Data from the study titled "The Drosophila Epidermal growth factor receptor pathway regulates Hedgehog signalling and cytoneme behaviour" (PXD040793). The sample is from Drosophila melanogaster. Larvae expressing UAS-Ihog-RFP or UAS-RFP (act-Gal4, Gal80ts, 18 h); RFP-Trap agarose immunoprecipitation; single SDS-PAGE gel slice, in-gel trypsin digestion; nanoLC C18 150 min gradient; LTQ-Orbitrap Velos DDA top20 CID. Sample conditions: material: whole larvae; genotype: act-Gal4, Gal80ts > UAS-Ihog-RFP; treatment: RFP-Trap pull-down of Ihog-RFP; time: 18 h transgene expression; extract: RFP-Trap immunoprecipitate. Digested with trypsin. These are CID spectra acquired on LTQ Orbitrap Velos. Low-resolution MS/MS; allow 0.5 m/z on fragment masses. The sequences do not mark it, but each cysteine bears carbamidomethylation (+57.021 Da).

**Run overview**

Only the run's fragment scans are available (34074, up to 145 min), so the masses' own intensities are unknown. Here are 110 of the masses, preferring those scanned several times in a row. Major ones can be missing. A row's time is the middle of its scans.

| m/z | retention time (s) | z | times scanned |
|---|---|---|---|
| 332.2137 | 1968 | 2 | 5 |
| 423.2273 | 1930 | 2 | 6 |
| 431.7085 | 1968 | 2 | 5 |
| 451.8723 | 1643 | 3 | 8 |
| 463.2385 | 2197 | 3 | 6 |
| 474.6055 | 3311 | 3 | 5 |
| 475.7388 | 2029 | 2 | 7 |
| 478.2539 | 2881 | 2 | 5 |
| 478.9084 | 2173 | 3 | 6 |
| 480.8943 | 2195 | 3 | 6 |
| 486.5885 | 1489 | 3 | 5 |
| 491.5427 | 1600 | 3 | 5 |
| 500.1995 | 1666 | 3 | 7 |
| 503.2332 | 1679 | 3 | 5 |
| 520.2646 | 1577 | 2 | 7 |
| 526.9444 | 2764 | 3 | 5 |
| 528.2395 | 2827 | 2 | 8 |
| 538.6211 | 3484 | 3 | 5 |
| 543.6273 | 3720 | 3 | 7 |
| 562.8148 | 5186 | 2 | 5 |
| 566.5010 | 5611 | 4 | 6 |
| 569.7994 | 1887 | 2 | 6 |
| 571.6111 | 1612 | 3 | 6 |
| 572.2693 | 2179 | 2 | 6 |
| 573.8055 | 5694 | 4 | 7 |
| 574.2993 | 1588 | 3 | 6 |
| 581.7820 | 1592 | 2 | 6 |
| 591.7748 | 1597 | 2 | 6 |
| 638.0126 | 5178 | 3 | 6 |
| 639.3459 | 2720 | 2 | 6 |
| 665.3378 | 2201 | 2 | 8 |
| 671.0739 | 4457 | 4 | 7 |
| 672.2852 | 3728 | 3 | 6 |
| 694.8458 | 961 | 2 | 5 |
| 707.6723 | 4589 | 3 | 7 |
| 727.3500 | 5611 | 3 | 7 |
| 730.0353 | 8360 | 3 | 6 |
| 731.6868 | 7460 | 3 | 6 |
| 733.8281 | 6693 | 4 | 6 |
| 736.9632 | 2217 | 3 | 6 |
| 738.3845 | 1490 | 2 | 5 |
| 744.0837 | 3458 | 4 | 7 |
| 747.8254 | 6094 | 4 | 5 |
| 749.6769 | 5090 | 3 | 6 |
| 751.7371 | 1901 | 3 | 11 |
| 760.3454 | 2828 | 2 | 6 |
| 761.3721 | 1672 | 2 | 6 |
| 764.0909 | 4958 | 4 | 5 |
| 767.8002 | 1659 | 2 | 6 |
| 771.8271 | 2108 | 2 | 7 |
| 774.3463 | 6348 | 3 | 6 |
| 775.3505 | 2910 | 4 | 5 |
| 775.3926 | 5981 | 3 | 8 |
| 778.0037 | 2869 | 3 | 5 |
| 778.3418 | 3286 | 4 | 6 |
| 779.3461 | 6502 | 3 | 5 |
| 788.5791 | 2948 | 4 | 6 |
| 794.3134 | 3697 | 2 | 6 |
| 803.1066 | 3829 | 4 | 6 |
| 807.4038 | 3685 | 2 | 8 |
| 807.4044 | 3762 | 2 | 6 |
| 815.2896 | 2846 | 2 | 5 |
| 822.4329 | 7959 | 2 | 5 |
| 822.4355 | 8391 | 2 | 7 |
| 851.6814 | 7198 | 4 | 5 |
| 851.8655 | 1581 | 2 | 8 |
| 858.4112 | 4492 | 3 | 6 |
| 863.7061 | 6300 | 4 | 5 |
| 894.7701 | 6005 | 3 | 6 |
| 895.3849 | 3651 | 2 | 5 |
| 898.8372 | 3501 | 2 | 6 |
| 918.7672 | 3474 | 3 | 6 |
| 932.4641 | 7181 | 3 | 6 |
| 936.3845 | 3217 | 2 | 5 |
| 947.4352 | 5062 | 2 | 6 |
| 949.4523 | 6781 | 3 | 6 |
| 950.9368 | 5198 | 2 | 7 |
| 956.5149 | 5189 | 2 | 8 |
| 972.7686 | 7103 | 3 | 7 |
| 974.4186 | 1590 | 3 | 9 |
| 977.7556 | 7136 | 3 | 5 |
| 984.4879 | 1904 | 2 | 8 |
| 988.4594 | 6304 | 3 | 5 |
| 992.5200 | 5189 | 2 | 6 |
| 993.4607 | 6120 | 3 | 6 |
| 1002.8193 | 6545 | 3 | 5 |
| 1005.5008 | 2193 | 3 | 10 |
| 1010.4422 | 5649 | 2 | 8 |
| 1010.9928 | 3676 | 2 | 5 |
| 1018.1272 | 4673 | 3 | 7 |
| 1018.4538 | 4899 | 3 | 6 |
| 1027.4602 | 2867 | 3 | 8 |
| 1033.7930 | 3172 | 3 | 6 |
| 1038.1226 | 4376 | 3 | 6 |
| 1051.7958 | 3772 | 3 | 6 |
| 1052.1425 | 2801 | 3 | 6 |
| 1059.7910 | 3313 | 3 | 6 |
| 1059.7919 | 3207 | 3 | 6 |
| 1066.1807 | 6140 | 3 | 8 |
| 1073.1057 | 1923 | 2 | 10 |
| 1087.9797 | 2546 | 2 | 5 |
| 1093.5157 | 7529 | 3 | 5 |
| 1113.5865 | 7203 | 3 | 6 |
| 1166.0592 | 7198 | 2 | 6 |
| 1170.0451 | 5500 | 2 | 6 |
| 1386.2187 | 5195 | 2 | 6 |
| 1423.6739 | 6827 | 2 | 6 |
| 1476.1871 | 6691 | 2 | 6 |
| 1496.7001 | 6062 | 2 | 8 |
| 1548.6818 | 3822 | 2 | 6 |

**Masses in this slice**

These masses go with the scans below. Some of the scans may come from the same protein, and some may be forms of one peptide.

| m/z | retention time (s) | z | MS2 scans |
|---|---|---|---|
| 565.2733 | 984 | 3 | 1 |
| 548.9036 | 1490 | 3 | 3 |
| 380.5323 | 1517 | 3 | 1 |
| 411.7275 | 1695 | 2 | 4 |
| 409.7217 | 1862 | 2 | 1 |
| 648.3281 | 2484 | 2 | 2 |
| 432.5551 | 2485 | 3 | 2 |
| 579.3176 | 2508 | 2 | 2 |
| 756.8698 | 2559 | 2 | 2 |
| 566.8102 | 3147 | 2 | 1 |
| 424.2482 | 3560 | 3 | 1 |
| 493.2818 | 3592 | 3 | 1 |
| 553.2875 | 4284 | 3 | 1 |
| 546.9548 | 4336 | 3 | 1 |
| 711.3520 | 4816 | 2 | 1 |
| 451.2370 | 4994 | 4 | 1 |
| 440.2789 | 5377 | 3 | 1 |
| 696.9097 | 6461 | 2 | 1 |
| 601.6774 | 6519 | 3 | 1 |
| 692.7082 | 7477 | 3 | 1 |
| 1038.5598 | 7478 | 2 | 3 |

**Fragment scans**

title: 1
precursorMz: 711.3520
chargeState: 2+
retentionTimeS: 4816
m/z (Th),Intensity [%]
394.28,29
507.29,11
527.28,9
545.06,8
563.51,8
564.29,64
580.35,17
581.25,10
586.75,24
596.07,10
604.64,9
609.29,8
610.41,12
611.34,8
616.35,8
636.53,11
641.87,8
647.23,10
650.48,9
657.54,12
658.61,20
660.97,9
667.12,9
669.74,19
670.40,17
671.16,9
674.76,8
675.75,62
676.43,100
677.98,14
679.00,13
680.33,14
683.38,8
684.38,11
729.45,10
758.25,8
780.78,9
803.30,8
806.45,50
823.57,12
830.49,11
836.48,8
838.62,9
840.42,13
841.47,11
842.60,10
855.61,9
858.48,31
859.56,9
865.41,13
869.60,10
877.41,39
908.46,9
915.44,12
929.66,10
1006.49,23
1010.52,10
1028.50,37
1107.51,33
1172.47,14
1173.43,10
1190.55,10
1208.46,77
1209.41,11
Fragment matches: 394.28 = y3; 507.29 = y4; 527.28 = b5-18; 564.29 = y5; 616.35 = b6; 729.45 = b7; 806.45 = y7; 840.42 = b8-18; 858.48 = b8; 859.56 = b8 M+1; 877.41 = y8; 915.44 = b9; 1006.49 = y9; 1010.52 = b10-18; 1028.50 = b10; 1107.51 = y10; 1190.55 = y11-18; 1208.46 = y11; 1209.41 = y11 M+1
Match: NVTTEALEGICSK (secure)
From: Cytosolic Fe-S cluster assembly factor Nubp1 homolog (Nubp1, Q9VJI9)

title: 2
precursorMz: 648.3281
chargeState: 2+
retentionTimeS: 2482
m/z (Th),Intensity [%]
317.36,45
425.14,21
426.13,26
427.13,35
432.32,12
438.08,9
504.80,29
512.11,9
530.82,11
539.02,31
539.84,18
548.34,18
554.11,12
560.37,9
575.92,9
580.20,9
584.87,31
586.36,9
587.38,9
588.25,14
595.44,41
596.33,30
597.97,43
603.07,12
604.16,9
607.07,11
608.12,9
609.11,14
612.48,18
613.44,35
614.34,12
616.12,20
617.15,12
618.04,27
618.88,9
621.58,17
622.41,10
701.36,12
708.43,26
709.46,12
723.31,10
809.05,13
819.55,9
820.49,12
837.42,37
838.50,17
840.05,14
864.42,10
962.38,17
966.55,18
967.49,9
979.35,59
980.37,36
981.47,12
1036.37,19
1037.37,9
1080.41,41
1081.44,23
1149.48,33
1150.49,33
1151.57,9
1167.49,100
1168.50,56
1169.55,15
Fragment matches: 317.36 = y3; 432.32 = y4; 588.25 = b5; 595.44 = y5; 701.36 = b6; 708.43 = y6; 709.46 = y6 M+1; 837.42 = y7; 838.50 = y7 M+1; 864.42 = b7; 962.38 = b8-17; 966.55 = y8; 967.49 = y8 M+1; 979.35 = b8; 980.37 = b8 M+1; 1036.37 = b9; 1037.37 = b9 M+1; 1080.41 = y9; 1081.44 = y9 M+1; 1149.48 = b10; 1167.49 = y10; 1168.50 = y10 M+1
Match: KSNEELYDGLK (secure)
From: GCS light chain (Gclm, Q9VCW6)

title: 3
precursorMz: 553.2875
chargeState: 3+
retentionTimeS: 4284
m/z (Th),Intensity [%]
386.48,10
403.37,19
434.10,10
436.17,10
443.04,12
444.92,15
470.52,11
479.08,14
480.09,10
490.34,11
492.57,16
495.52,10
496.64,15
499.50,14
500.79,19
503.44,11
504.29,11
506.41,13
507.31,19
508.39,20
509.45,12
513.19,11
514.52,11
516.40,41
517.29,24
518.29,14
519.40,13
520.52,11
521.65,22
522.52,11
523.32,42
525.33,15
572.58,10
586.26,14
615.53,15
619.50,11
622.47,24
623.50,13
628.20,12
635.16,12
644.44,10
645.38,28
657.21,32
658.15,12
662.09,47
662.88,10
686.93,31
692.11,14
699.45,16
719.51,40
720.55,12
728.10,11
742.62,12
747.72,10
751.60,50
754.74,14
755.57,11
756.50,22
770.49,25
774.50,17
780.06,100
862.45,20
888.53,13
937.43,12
Fragment matches: 403.37 = y3; 443.04 = b8^2+; 444.92 = y7^2+; 507.31 = b9^2+; 516.40 = y4; 586.26 = b5; 645.38 = y5; 756.50 = b13^2+ or y6-18; 770.49 = b7; 774.50 = y6; 888.53 = y7
Match: NKDIDALNEELQQK (probable)
From: Kinesin heavy chain (Khc, P17210)

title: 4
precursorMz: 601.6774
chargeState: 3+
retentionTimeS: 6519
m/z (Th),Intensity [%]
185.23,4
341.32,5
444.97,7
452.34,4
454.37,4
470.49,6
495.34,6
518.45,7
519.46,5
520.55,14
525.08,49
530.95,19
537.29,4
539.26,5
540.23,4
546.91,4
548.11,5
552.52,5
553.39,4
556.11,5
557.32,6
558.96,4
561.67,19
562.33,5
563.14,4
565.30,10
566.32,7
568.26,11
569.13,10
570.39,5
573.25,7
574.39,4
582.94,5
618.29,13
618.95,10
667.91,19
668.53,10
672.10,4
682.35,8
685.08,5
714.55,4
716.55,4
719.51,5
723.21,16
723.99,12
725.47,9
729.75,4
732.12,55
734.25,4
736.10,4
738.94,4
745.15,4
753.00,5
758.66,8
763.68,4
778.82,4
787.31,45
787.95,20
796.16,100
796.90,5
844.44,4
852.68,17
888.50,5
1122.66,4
Fragment matches: 185.23 = a2; 341.32 = b3; 444.97 = y8^2+; 452.34 = b4-17; 518.45 = y9^2+; 525.08 = y14-18^3+; 530.95 = b9-18^2+ or y14^3+; 561.67 = y10^2+; 568.26 = b5 or b10^2+; 618.29 = y11^2+; 667.91 = y12^2+; 668.53 = y6; 723.21 = y13-18^2+; 725.47 = y7; 732.12 = y13^2+; 787.31 = y14-18^2+ or y14-17^2+; 796.16 = y14^2+; 852.68 = y15^2+; 888.50 = y8; 1122.66 = y10
Match: VLQQVLSFYGAHLVTK (secure)
From: Acyl-coenzyme A oxidase (Acox3, B7Z028)

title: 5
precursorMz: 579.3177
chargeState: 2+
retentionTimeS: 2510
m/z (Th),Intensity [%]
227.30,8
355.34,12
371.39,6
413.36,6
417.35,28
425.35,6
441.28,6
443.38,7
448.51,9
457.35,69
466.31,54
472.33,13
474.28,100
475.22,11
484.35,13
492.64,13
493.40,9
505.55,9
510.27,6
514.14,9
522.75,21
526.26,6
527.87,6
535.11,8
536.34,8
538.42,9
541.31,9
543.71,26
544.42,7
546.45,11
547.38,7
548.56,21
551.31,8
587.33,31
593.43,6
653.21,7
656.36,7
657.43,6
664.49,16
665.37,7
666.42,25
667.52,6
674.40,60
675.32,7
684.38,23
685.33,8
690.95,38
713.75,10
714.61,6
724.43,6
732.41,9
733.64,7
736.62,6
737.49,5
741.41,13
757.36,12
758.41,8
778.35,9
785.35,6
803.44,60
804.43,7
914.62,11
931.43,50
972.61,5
Fragment matches: 227.30 = b2; 355.34 = b3; 417.35 = y4; 466.31 = b4-18 or y9^2+; 474.28 = y5; 475.22 = y5 M+1; 484.35 = b4; 522.75 = y10^2+; 587.33 = y6; 656.36 = y7-18; 666.42 = b6-18; 674.40 = y7; 675.32 = y7 M+1; 684.38 = b6; 685.33 = b6 M+1; 724.43 = b7-17; 741.41 = b7; 785.35 = y8-18; 803.44 = y8; 804.43 = y8 M+1; 931.43 = y9
Match: ILQESLGGNAR (secure)
From: Kinesin heavy chain (Khc, P17210)

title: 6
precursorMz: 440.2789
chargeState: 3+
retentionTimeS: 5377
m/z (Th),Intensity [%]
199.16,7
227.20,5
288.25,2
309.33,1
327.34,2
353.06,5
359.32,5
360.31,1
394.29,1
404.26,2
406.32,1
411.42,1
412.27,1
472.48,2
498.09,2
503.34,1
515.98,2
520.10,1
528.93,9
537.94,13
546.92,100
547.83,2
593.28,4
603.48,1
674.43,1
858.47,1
Fragment matches: 199.16 = a2; 227.20 = b2; 359.32 = y3; 360.31 = y3 M+1; 537.94 = y10-18^2+; 546.92 = y10^2+; 674.43 = y6
Match: LIPHLATTIALR (secure)
From: Acyl-coenzyme A oxidase (Acox3, B7Z028)

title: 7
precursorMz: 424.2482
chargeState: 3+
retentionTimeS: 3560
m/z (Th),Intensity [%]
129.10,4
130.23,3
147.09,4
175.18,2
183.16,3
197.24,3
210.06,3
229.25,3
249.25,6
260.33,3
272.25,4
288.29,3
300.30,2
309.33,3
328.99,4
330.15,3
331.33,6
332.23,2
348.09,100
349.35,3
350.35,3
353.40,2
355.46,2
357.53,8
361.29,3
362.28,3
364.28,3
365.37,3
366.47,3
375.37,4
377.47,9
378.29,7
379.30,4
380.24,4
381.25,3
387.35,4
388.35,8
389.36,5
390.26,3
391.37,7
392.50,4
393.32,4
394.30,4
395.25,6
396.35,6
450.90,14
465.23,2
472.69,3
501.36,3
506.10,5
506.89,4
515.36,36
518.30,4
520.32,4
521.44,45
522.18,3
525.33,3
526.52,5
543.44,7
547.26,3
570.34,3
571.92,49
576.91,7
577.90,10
Fragment matches: 175.18 = y1; 377.47 = y6^2+; 450.90 = y7^2+; 515.36 = y8^2+; 518.30 = b4; 571.92 = y9^2+
Match: KIEFPLPDRR (secure)
From: 26S proteasome regulatory subunit 6B (CG16916, E1UIA5)

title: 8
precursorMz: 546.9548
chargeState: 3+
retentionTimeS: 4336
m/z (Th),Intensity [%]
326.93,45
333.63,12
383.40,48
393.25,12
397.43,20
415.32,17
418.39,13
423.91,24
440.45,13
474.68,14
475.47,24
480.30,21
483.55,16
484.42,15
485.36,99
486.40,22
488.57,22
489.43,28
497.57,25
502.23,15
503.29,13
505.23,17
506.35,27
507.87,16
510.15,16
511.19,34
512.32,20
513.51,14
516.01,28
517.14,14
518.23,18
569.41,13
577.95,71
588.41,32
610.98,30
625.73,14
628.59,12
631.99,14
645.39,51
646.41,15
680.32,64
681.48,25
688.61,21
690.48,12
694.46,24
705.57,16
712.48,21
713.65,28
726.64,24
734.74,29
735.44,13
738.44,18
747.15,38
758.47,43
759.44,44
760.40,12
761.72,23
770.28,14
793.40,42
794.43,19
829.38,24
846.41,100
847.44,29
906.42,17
Fragment matches: 397.43 = b7^2+; 423.91 = y7^2+; 480.30 = y8^2+; 485.36 = y4; 486.40 = y4 M+1; 577.95 = b10^2+; 645.39 = y5; 646.41 = y5 M+1; 680.32 = b6; 681.48 = b6 M+1; 690.48 = b12^2+; 747.15 = b13^2+; 759.44 = y6; 760.40 = y6 M+1; 793.40 = b7; 794.43 = b7 M+1; 846.41 = y7; 847.44 = y7 M+1
Match: VAVHCILSNCPQLK (secure)
From: Uncharacterized protein, isoform B (Dmel\CG6972, A0A126GV06)

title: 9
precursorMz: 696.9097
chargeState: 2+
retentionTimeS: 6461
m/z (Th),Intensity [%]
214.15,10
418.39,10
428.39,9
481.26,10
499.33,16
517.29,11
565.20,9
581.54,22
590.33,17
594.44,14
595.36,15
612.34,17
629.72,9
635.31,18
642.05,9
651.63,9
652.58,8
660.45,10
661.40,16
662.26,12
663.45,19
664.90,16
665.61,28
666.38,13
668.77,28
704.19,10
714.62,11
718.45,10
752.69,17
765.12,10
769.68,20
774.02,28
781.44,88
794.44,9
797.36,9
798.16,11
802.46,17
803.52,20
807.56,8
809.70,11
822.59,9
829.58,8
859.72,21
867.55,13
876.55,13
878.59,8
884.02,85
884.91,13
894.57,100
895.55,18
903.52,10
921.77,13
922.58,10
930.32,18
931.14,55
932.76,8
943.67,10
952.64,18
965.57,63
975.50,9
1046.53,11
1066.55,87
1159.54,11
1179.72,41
Fragment matches: 214.15 = b2; 418.39 = y4; 428.39 = b4; 481.26 = b5-18; 499.33 = b5; 517.29 = y5; 590.33 = y11^2+; 594.44 = b6-18; 595.36 = b6-17; 612.34 = b6; 781.44 = y7; 876.55 = b8 or y8-18; 894.57 = y8; 895.55 = y8 M+1; 965.57 = y9; 975.50 = b9; 1046.53 = b10; 1066.55 = y10; 1179.72 = y11
Match: VNITAITYVALSK (secure)
From: Acyl-coenzyme A oxidase (Acox3, B7Z028)

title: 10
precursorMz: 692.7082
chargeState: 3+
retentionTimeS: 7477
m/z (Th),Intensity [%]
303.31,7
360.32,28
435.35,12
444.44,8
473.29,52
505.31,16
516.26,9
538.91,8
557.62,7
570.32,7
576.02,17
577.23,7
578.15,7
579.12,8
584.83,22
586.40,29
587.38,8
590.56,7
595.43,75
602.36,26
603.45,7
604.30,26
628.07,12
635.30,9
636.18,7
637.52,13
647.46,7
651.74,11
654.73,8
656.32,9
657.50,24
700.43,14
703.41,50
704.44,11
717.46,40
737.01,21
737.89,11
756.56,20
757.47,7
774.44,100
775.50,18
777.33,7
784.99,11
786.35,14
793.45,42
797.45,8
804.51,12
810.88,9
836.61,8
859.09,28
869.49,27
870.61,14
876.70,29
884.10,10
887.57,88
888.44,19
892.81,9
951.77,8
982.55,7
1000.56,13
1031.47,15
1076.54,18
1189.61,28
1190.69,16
Fragment matches: 303.31 = y2; 360.32 = y3; 473.29 = y4; 505.31 = b4; 538.91 = b10^2+; 595.43 = b11^2+; 602.36 = y5; 603.45 = y5 M+1; 604.30 = b5; 628.07 = y12-18^2+; 700.43 = b6-17; 703.41 = y6; 704.44 = y6 M+1; 717.46 = b6; 737.01 = y14^2+; 774.44 = y7; 775.50 = y7 M+1; 786.35 = y15^2+ or b7-18; 793.45 = b15-18^2+; 804.51 = b7; 859.09 = b16^2+; 869.49 = y8-18; 870.61 = y8-18 M+1; 887.57 = y8; 951.77 = b18^2+; 982.55 = y9-18; 1000.56 = y9; 1076.54 = b10; 1189.61 = b11; 1190.69 = b11 M+1
Match: YQNVVISTGNIIATELGQR (secure)
From: GCS light chain (Gclm, Q9VCW6)

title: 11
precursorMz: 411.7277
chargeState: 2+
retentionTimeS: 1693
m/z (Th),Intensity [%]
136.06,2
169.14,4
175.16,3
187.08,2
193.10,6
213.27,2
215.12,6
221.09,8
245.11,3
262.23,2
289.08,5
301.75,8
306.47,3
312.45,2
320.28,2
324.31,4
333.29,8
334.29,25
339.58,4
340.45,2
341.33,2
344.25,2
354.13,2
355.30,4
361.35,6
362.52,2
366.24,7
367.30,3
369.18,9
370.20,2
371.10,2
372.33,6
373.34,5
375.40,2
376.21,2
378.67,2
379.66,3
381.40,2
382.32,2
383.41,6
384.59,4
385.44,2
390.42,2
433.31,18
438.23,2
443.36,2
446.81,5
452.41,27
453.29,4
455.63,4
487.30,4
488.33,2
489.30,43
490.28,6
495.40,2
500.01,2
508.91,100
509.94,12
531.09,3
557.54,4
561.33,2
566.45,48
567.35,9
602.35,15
Fragment matches: 136.06 = immonium Y; 175.16 = y1; 193.10 = a2; 221.09 = b2; 301.75 = y6^2+; 333.29 = y3; 334.29 = b3; 433.31 = b4; 489.30 = y5; 561.33 = b6; 602.35 = y6
Match: GYIVGASR (secure)
From: GCS light chain (Gclm, Q9VCW6)

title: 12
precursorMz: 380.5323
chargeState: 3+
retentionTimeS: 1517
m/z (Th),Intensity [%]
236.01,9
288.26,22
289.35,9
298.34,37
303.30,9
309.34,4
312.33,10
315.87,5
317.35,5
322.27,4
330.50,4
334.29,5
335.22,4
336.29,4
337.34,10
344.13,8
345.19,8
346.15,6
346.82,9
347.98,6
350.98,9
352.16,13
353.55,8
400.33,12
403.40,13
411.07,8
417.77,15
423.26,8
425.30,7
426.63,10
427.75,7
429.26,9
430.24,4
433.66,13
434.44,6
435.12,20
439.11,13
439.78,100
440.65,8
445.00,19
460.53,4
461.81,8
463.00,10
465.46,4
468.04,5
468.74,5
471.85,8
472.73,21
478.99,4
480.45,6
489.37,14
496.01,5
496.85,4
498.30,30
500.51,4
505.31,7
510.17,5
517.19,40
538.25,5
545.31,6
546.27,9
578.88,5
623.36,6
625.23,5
Fragment matches: 288.26 = y2; 312.33 = b6^2+; 403.40 = y3; 498.30 = y8^2+; 517.19 = y4; 623.36 = b6
Match: GSEHVINDIR (secure)
From: Carbonic anhydrase (CG6074-RA, H1UU99)

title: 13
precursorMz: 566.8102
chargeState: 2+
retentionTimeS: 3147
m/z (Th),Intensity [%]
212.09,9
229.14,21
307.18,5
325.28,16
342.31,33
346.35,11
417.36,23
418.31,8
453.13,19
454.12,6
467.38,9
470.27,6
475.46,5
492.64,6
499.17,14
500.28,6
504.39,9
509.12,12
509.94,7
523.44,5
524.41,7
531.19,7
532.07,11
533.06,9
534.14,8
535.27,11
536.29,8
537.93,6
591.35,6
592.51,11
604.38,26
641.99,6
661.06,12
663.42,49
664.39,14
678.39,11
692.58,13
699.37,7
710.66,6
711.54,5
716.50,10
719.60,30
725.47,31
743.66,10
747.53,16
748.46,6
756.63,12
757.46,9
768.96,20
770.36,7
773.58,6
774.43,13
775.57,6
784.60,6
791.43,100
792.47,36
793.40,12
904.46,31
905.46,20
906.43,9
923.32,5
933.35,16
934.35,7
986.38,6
Fragment matches: 212.09 = b2-17; 229.14 = b2; 325.28 = b3-17; 342.31 = b3; 346.35 = y3; 417.36 = y4; 418.31 = y4 M+1; 453.13 = b4-17 or y8^2+; 470.27 = b4; 663.42 = y6; 664.39 = y6 M+1; 699.37 = b6-17; 716.50 = b6; 770.36 = b7-17; 774.43 = y7-17; 775.57 = y7-17 M+1; 791.43 = y7; 792.47 = y7 M+1; 904.46 = y8; 905.46 = y8 M+1; 986.38 = b9
Match: NNIQVFAAQK (secure)
From: Acyl-coenzyme A oxidase (Acox3, B7Z028)

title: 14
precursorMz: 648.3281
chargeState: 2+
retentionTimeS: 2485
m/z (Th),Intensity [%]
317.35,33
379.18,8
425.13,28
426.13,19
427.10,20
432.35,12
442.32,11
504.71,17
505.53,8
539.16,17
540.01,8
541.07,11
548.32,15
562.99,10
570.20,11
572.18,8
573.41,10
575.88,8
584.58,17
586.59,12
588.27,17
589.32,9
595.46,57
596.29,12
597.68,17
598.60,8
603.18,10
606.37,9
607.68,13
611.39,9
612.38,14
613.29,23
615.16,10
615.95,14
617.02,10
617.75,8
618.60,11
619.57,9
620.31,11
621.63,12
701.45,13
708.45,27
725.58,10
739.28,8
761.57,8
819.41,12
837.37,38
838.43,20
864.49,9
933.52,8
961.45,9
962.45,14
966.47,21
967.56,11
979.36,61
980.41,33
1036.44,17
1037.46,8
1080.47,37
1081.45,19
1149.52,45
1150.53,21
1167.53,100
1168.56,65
The same precursor as scan 2 and at about the same time. Shared peaks include scan 2's y3, y4, y5, y6, y7, y8, y9 and y10.
Fragment matches: 317.35 = y3; 432.35 = y4; 570.20 = b5-18; 588.27 = b5; 595.46 = y5; 596.29 = y5 M+1; 701.45 = b6; 708.45 = y6; 819.41 = y7-18; 837.37 = y7; 838.43 = y7 M+1; 864.49 = b7; 961.45 = b8-18; 962.45 = b8-17; 966.47 = y8; 967.56 = y8 M+1; 979.36 = b8; 980.41 = b8 M+1; 1036.44 = b9; 1037.46 = b9 M+1; 1080.47 = y9; 1081.45 = y9 M+1; 1149.52 = b10; 1167.53 = y10; 1168.56 = y10 M+1
Match: KSNEELYDGLK (secure)
From: GCS light chain (Gclm, Q9VCW6)

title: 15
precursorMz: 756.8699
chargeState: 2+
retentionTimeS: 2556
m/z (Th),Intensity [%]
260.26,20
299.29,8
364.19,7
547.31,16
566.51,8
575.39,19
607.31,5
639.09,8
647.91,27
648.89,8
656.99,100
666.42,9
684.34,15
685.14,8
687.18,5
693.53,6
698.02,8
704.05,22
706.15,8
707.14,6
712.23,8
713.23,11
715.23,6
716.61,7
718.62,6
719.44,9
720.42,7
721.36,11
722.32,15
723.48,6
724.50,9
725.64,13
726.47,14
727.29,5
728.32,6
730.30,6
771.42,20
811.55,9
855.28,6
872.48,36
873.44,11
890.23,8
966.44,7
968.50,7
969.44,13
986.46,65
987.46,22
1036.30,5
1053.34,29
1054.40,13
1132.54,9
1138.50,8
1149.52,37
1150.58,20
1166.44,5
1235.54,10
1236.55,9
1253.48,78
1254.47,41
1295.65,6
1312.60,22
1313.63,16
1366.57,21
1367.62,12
Fragment matches: 260.26 = y2; 364.19 = b3; 547.31 = y5; 575.39 = y10^2+; 647.91 = y11-18^2+; 656.99 = y11^2+; 666.42 = y6-18; 684.34 = y6; 685.14 = y6 M+1; 771.42 = y7; 872.48 = y8; 873.44 = y8 M+1; 966.44 = b8; 968.50 = y9-18; 969.44 = y9-17; 986.46 = y9; 987.46 = y9 M+1; 1132.54 = y10-17; 1138.50 = b10; 1149.52 = y10; 1150.58 = y10 M+1; 1235.54 = b11-18; 1236.55 = b11-18 M+1; 1253.48 = b11; 1254.47 = b11 M+1; 1295.65 = y11-17; 1312.60 = y11; 1313.63 = y11 M+1; 1366.57 = b12; 1367.62 = b12 M+1
Match: SIYYNTSHTADIK (secure)
From: Glycine N-methyltransferase (Gnmt, Q9VG42)

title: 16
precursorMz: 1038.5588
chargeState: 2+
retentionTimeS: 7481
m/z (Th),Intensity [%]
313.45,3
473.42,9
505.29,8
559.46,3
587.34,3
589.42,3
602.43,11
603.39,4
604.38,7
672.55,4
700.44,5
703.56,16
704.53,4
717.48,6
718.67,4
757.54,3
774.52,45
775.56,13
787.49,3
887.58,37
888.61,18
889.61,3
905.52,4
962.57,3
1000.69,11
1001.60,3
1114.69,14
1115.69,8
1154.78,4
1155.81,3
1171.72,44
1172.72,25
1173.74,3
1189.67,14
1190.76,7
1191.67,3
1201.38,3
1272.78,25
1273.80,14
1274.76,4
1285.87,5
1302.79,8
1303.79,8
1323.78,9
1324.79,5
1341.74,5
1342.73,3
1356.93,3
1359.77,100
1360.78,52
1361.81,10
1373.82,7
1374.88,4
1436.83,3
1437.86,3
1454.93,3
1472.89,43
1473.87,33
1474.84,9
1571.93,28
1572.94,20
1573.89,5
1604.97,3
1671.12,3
The same neutral mass as scan 10, in a different charge state and at about the same time. Shared peaks include that scan's b6, b11, y4, y5, y6, y7, y8 and y9.
Fragment matches: 473.42 = y4; 505.29 = b4; 587.34 = b5-17; 602.43 = y5; 603.39 = y5 M+1; 604.38 = b5; 700.44 = b6-17; 703.56 = y6; 704.53 = y6 M+1; 717.48 = b6; 757.54 = y7-17; 774.52 = y7; 775.56 = y7 M+1; 787.49 = b7-17; 887.58 = y8; 905.52 = b8; 962.57 = b9; 1000.69 = y9; 1001.60 = y9 M+1; 1114.69 = y10; 1115.69 = y10 M+1; 1154.78 = y11-17; 1155.81 = y11-17 M+1; 1171.72 = y11; 1189.67 = b11; 1190.76 = b11 M+1; 1272.78 = y12; 1273.80 = y12 M+1; 1285.87 = b12-17; 1302.79 = b12; 1303.79 = b12 M+1; 1341.74 = y13-18; 1356.93 = b13-17; 1359.77 = y13; 1360.78 = y13 M+1; 1373.82 = b13; 1374.88 = b13 M+1; 1454.93 = y14-18; 1472.89 = y14; 1473.87 = y14 M+1; 1571.93 = y15; 1572.94 = y15 M+1; 1671.12 = y16
Match: YQNVVISTGNIIATELGQR (secure)
From: GCS light chain (Gclm, Q9VCW6)

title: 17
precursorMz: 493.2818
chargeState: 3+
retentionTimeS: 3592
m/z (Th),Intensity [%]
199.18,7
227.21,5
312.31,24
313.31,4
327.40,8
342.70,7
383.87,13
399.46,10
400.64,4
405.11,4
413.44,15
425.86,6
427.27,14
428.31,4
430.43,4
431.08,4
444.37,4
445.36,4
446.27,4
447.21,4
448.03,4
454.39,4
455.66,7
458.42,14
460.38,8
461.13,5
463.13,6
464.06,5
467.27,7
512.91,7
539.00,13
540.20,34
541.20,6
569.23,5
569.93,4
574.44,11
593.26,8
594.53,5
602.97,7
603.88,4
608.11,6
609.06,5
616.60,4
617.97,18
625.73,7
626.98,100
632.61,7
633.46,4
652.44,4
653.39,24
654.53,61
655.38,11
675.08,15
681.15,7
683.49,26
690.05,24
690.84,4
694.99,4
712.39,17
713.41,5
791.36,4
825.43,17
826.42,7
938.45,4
Fragment matches: 312.31 = y2; 383.87 = y6^2+; 413.44 = b8^2+; 427.27 = y3; 428.31 = y3 M+1; 539.00 = y10^2+; 540.20 = y4; 541.20 = y4 M+1; 602.97 = y11^2+; 652.44 = b12^2+; 653.39 = y5; 712.39 = b7; 713.41 = b7 M+1; 825.43 = b8; 826.42 = b8 M+1; 938.45 = b9
Match: CLKPGGVLLIDHR (secure)
From: Glycine N-methyltransferase (Gnmt, Q9VG42)

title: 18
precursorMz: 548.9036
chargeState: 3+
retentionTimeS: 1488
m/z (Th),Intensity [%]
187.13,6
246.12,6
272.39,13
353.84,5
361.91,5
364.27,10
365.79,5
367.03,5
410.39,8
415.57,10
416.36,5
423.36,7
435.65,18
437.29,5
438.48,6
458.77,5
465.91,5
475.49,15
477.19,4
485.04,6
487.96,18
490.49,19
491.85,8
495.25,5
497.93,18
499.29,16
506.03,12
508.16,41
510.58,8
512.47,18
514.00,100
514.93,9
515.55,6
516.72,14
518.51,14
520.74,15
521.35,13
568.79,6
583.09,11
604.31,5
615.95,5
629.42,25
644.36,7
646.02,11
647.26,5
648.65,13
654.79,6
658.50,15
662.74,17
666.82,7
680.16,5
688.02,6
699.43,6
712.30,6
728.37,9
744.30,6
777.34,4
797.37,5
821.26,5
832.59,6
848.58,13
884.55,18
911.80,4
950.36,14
Fragment matches: -
Match: no reliable match

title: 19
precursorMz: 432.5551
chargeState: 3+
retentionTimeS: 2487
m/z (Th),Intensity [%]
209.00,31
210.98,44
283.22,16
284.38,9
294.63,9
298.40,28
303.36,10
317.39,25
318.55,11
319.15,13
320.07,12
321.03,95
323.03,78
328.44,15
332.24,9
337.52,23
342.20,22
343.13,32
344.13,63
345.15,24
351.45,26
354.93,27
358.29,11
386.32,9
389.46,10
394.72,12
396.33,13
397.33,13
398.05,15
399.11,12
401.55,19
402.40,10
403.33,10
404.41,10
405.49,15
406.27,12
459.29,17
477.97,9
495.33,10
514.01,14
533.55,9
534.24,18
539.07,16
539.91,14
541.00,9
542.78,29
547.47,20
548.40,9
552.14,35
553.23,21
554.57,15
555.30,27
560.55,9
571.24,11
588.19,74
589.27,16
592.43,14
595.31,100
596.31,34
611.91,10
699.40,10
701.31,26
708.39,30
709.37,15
Same neutral mass as scan 2, at another charge and at about the same time. Shared peaks include scan 2's b5, b6, y5 and y6.
Fragment matches: 294.63 = b5^2+; 298.40 = y5^2+; 351.45 = b6^2+; 354.93 = y6^2+; 459.29 = b4; 588.19 = b5; 589.27 = b5 M+1; 595.31 = y5; 596.31 = y5 M+1; 701.31 = b6; 708.39 = y6; 709.37 = y6 M+1
Match: KSNEELYDGLK (probable)
From: GCS light chain (Gclm, Q9VCW6)

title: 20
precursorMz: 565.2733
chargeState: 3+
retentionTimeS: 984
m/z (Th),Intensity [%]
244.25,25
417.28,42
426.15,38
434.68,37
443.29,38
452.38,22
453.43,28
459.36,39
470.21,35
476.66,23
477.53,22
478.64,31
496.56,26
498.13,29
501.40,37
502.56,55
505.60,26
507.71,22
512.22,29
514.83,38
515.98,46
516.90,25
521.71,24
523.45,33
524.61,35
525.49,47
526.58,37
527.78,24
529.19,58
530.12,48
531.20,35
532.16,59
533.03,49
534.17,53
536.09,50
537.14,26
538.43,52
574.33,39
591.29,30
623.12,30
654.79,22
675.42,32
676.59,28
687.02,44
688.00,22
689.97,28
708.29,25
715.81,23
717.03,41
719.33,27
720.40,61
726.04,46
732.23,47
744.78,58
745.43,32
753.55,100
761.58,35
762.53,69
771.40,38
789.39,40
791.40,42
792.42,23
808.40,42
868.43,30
Fragment matches: 244.25 = y2; 452.38 = y10^2+; 453.43 = b8^2+; 459.36 = y5; 574.33 = y6; 591.29 = b5; 675.42 = y7; 720.40 = b6; 726.04 = b15^2+; 762.53 = y15^2+; 789.39 = y9; 791.40 = b7; 792.42 = b7 M+1
Match: AVKEYEANGGTDSGAPK (secure)
From: High mobility group protein Z (HmgZ, Q06943)

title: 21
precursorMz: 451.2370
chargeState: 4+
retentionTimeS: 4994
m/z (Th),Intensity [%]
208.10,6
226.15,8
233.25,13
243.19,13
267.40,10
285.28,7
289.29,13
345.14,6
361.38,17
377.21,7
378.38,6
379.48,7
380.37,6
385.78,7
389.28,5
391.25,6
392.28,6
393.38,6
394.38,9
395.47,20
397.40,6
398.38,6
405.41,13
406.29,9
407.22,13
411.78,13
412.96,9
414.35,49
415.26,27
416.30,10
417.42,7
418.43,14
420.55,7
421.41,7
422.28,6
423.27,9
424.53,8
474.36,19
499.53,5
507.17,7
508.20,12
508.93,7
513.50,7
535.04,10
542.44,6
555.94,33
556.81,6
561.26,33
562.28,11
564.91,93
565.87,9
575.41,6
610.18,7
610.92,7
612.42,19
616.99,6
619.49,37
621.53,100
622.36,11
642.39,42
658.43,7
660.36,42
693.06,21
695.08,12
Fragment matches: 285.28 = b2; 289.29 = y3; 389.28 = y7^2+; 394.38 = b6^2+; 414.35 = b3; 418.43 = y4; 508.20 = y9^2+; 513.50 = b8^2+; 561.26 = b4; 562.28 = b4 M+1; 564.91 = y10^2+; 619.49 = b10^2+; 621.53 = y11^2+; 693.06 = b11^2+; 695.08 = y12^2+
Match: RQEFIIHTPDFEAAK (secure)
From: Acyl-coenzyme A oxidase (Acox3, B7Z028)

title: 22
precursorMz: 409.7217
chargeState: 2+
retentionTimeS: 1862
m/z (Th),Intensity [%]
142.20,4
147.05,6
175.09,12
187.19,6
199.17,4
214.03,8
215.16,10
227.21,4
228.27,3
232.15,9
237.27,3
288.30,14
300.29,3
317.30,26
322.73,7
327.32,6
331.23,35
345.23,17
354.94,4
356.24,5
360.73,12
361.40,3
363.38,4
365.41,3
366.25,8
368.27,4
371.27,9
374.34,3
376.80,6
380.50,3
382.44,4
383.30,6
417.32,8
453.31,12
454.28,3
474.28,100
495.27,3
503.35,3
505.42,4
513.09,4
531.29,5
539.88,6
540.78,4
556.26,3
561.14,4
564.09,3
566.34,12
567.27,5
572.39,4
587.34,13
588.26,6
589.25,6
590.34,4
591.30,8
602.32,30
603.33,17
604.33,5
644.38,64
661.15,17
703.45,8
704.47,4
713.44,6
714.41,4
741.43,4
Fragment matches: 147.05 = a2; 175.09 = b2 or y1; 214.03 = b3-18; 232.15 = b3; 288.30 = y2; 345.23 = b4; 366.25 = y7^2+; 417.32 = y3; 474.28 = y4; 531.29 = b6; 587.34 = y5; 588.26 = y5 M+1; 644.38 = y6; 713.44 = y7-18
Match: SSGLGELR (secure)
From: Acyl-coenzyme A oxidase (Acox3, B7Z028)

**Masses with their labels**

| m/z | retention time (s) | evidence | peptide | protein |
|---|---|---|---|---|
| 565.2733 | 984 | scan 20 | AVKEYEANGGTDSGAPK | HmgZ |
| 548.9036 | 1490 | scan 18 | unlabelled | - |
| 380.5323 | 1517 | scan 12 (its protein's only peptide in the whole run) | GSEHVINDIR | Carbonic anhydrase (H1UU99) (rests on one peptide) |
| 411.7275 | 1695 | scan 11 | GYIVGASR | Gclm |
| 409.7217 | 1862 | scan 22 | SSGLGELR | Acox3 |
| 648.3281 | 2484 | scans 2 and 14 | KSNEELYDGLK | Gclm |
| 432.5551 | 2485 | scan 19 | KSNEELYDGLK | Gclm |
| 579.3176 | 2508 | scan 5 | ILQESLGGNAR | Khc |
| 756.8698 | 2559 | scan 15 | SIYYNTSHTADIK | Gnmt |
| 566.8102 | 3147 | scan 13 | NNIQVFAAQK | Acox3 |
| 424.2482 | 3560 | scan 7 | KIEFPLPDRR | 26S proteasome regulatory subunit 6B (E1UIA5) |
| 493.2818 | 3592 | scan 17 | CLKPGGVLLIDHR | Gnmt |
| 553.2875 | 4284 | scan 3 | NKDIDALNEELQQK | Khc |
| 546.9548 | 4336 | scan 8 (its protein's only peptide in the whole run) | VAVHCILSNCPQLK | Uncharacterized protein, isoform B (A0A126GV06) (rests on one peptide) |
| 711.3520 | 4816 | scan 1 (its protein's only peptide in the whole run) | NVTTEALEGICSK | Nubp1 (rests on one peptide) |
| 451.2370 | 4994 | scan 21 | RQEFIIHTPDFEAAK | Acox3 |
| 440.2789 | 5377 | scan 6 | LIPHLATTIALR | Acox3 |
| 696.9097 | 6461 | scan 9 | VNITAITYVALSK | Acox3 |
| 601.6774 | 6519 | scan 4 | VLQQVLSFYGAHLVTK | Acox3 |
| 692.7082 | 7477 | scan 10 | YQNVVISTGNIIATELGQR | Gclm |
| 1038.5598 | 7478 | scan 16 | YQNVVISTGNIIATELGQR | Gclm |

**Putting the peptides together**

- Scans 2, 10, 11, 14, 16 and 19: 3 peptides of GCS light chain (Gclm, Q9VCW6). These scans cover residues 9-38 and 275-282 of its 285 residues.
- Scans 3 and 5: 2 peptides of Kinesin heavy chain (Khc, P17210). These scans cover residues 293-303 and 529-542 of its 975 residues.
- Scans 4, 6, 9, 13, 21 and 22: 6 peptides of Acyl-coenzyme A oxidase (Acox3, B7Z028). These scans cover residues 211-225, 340-352, 388-399, 463-470, 575-584 and 613-628 of its 724 residues.
- Scans 15 and 17: 2 peptides of Glycine N-methyltransferase (Gnmt, Q9VG42). These scans cover residues 169-181 and 196-208 of its 289 residues.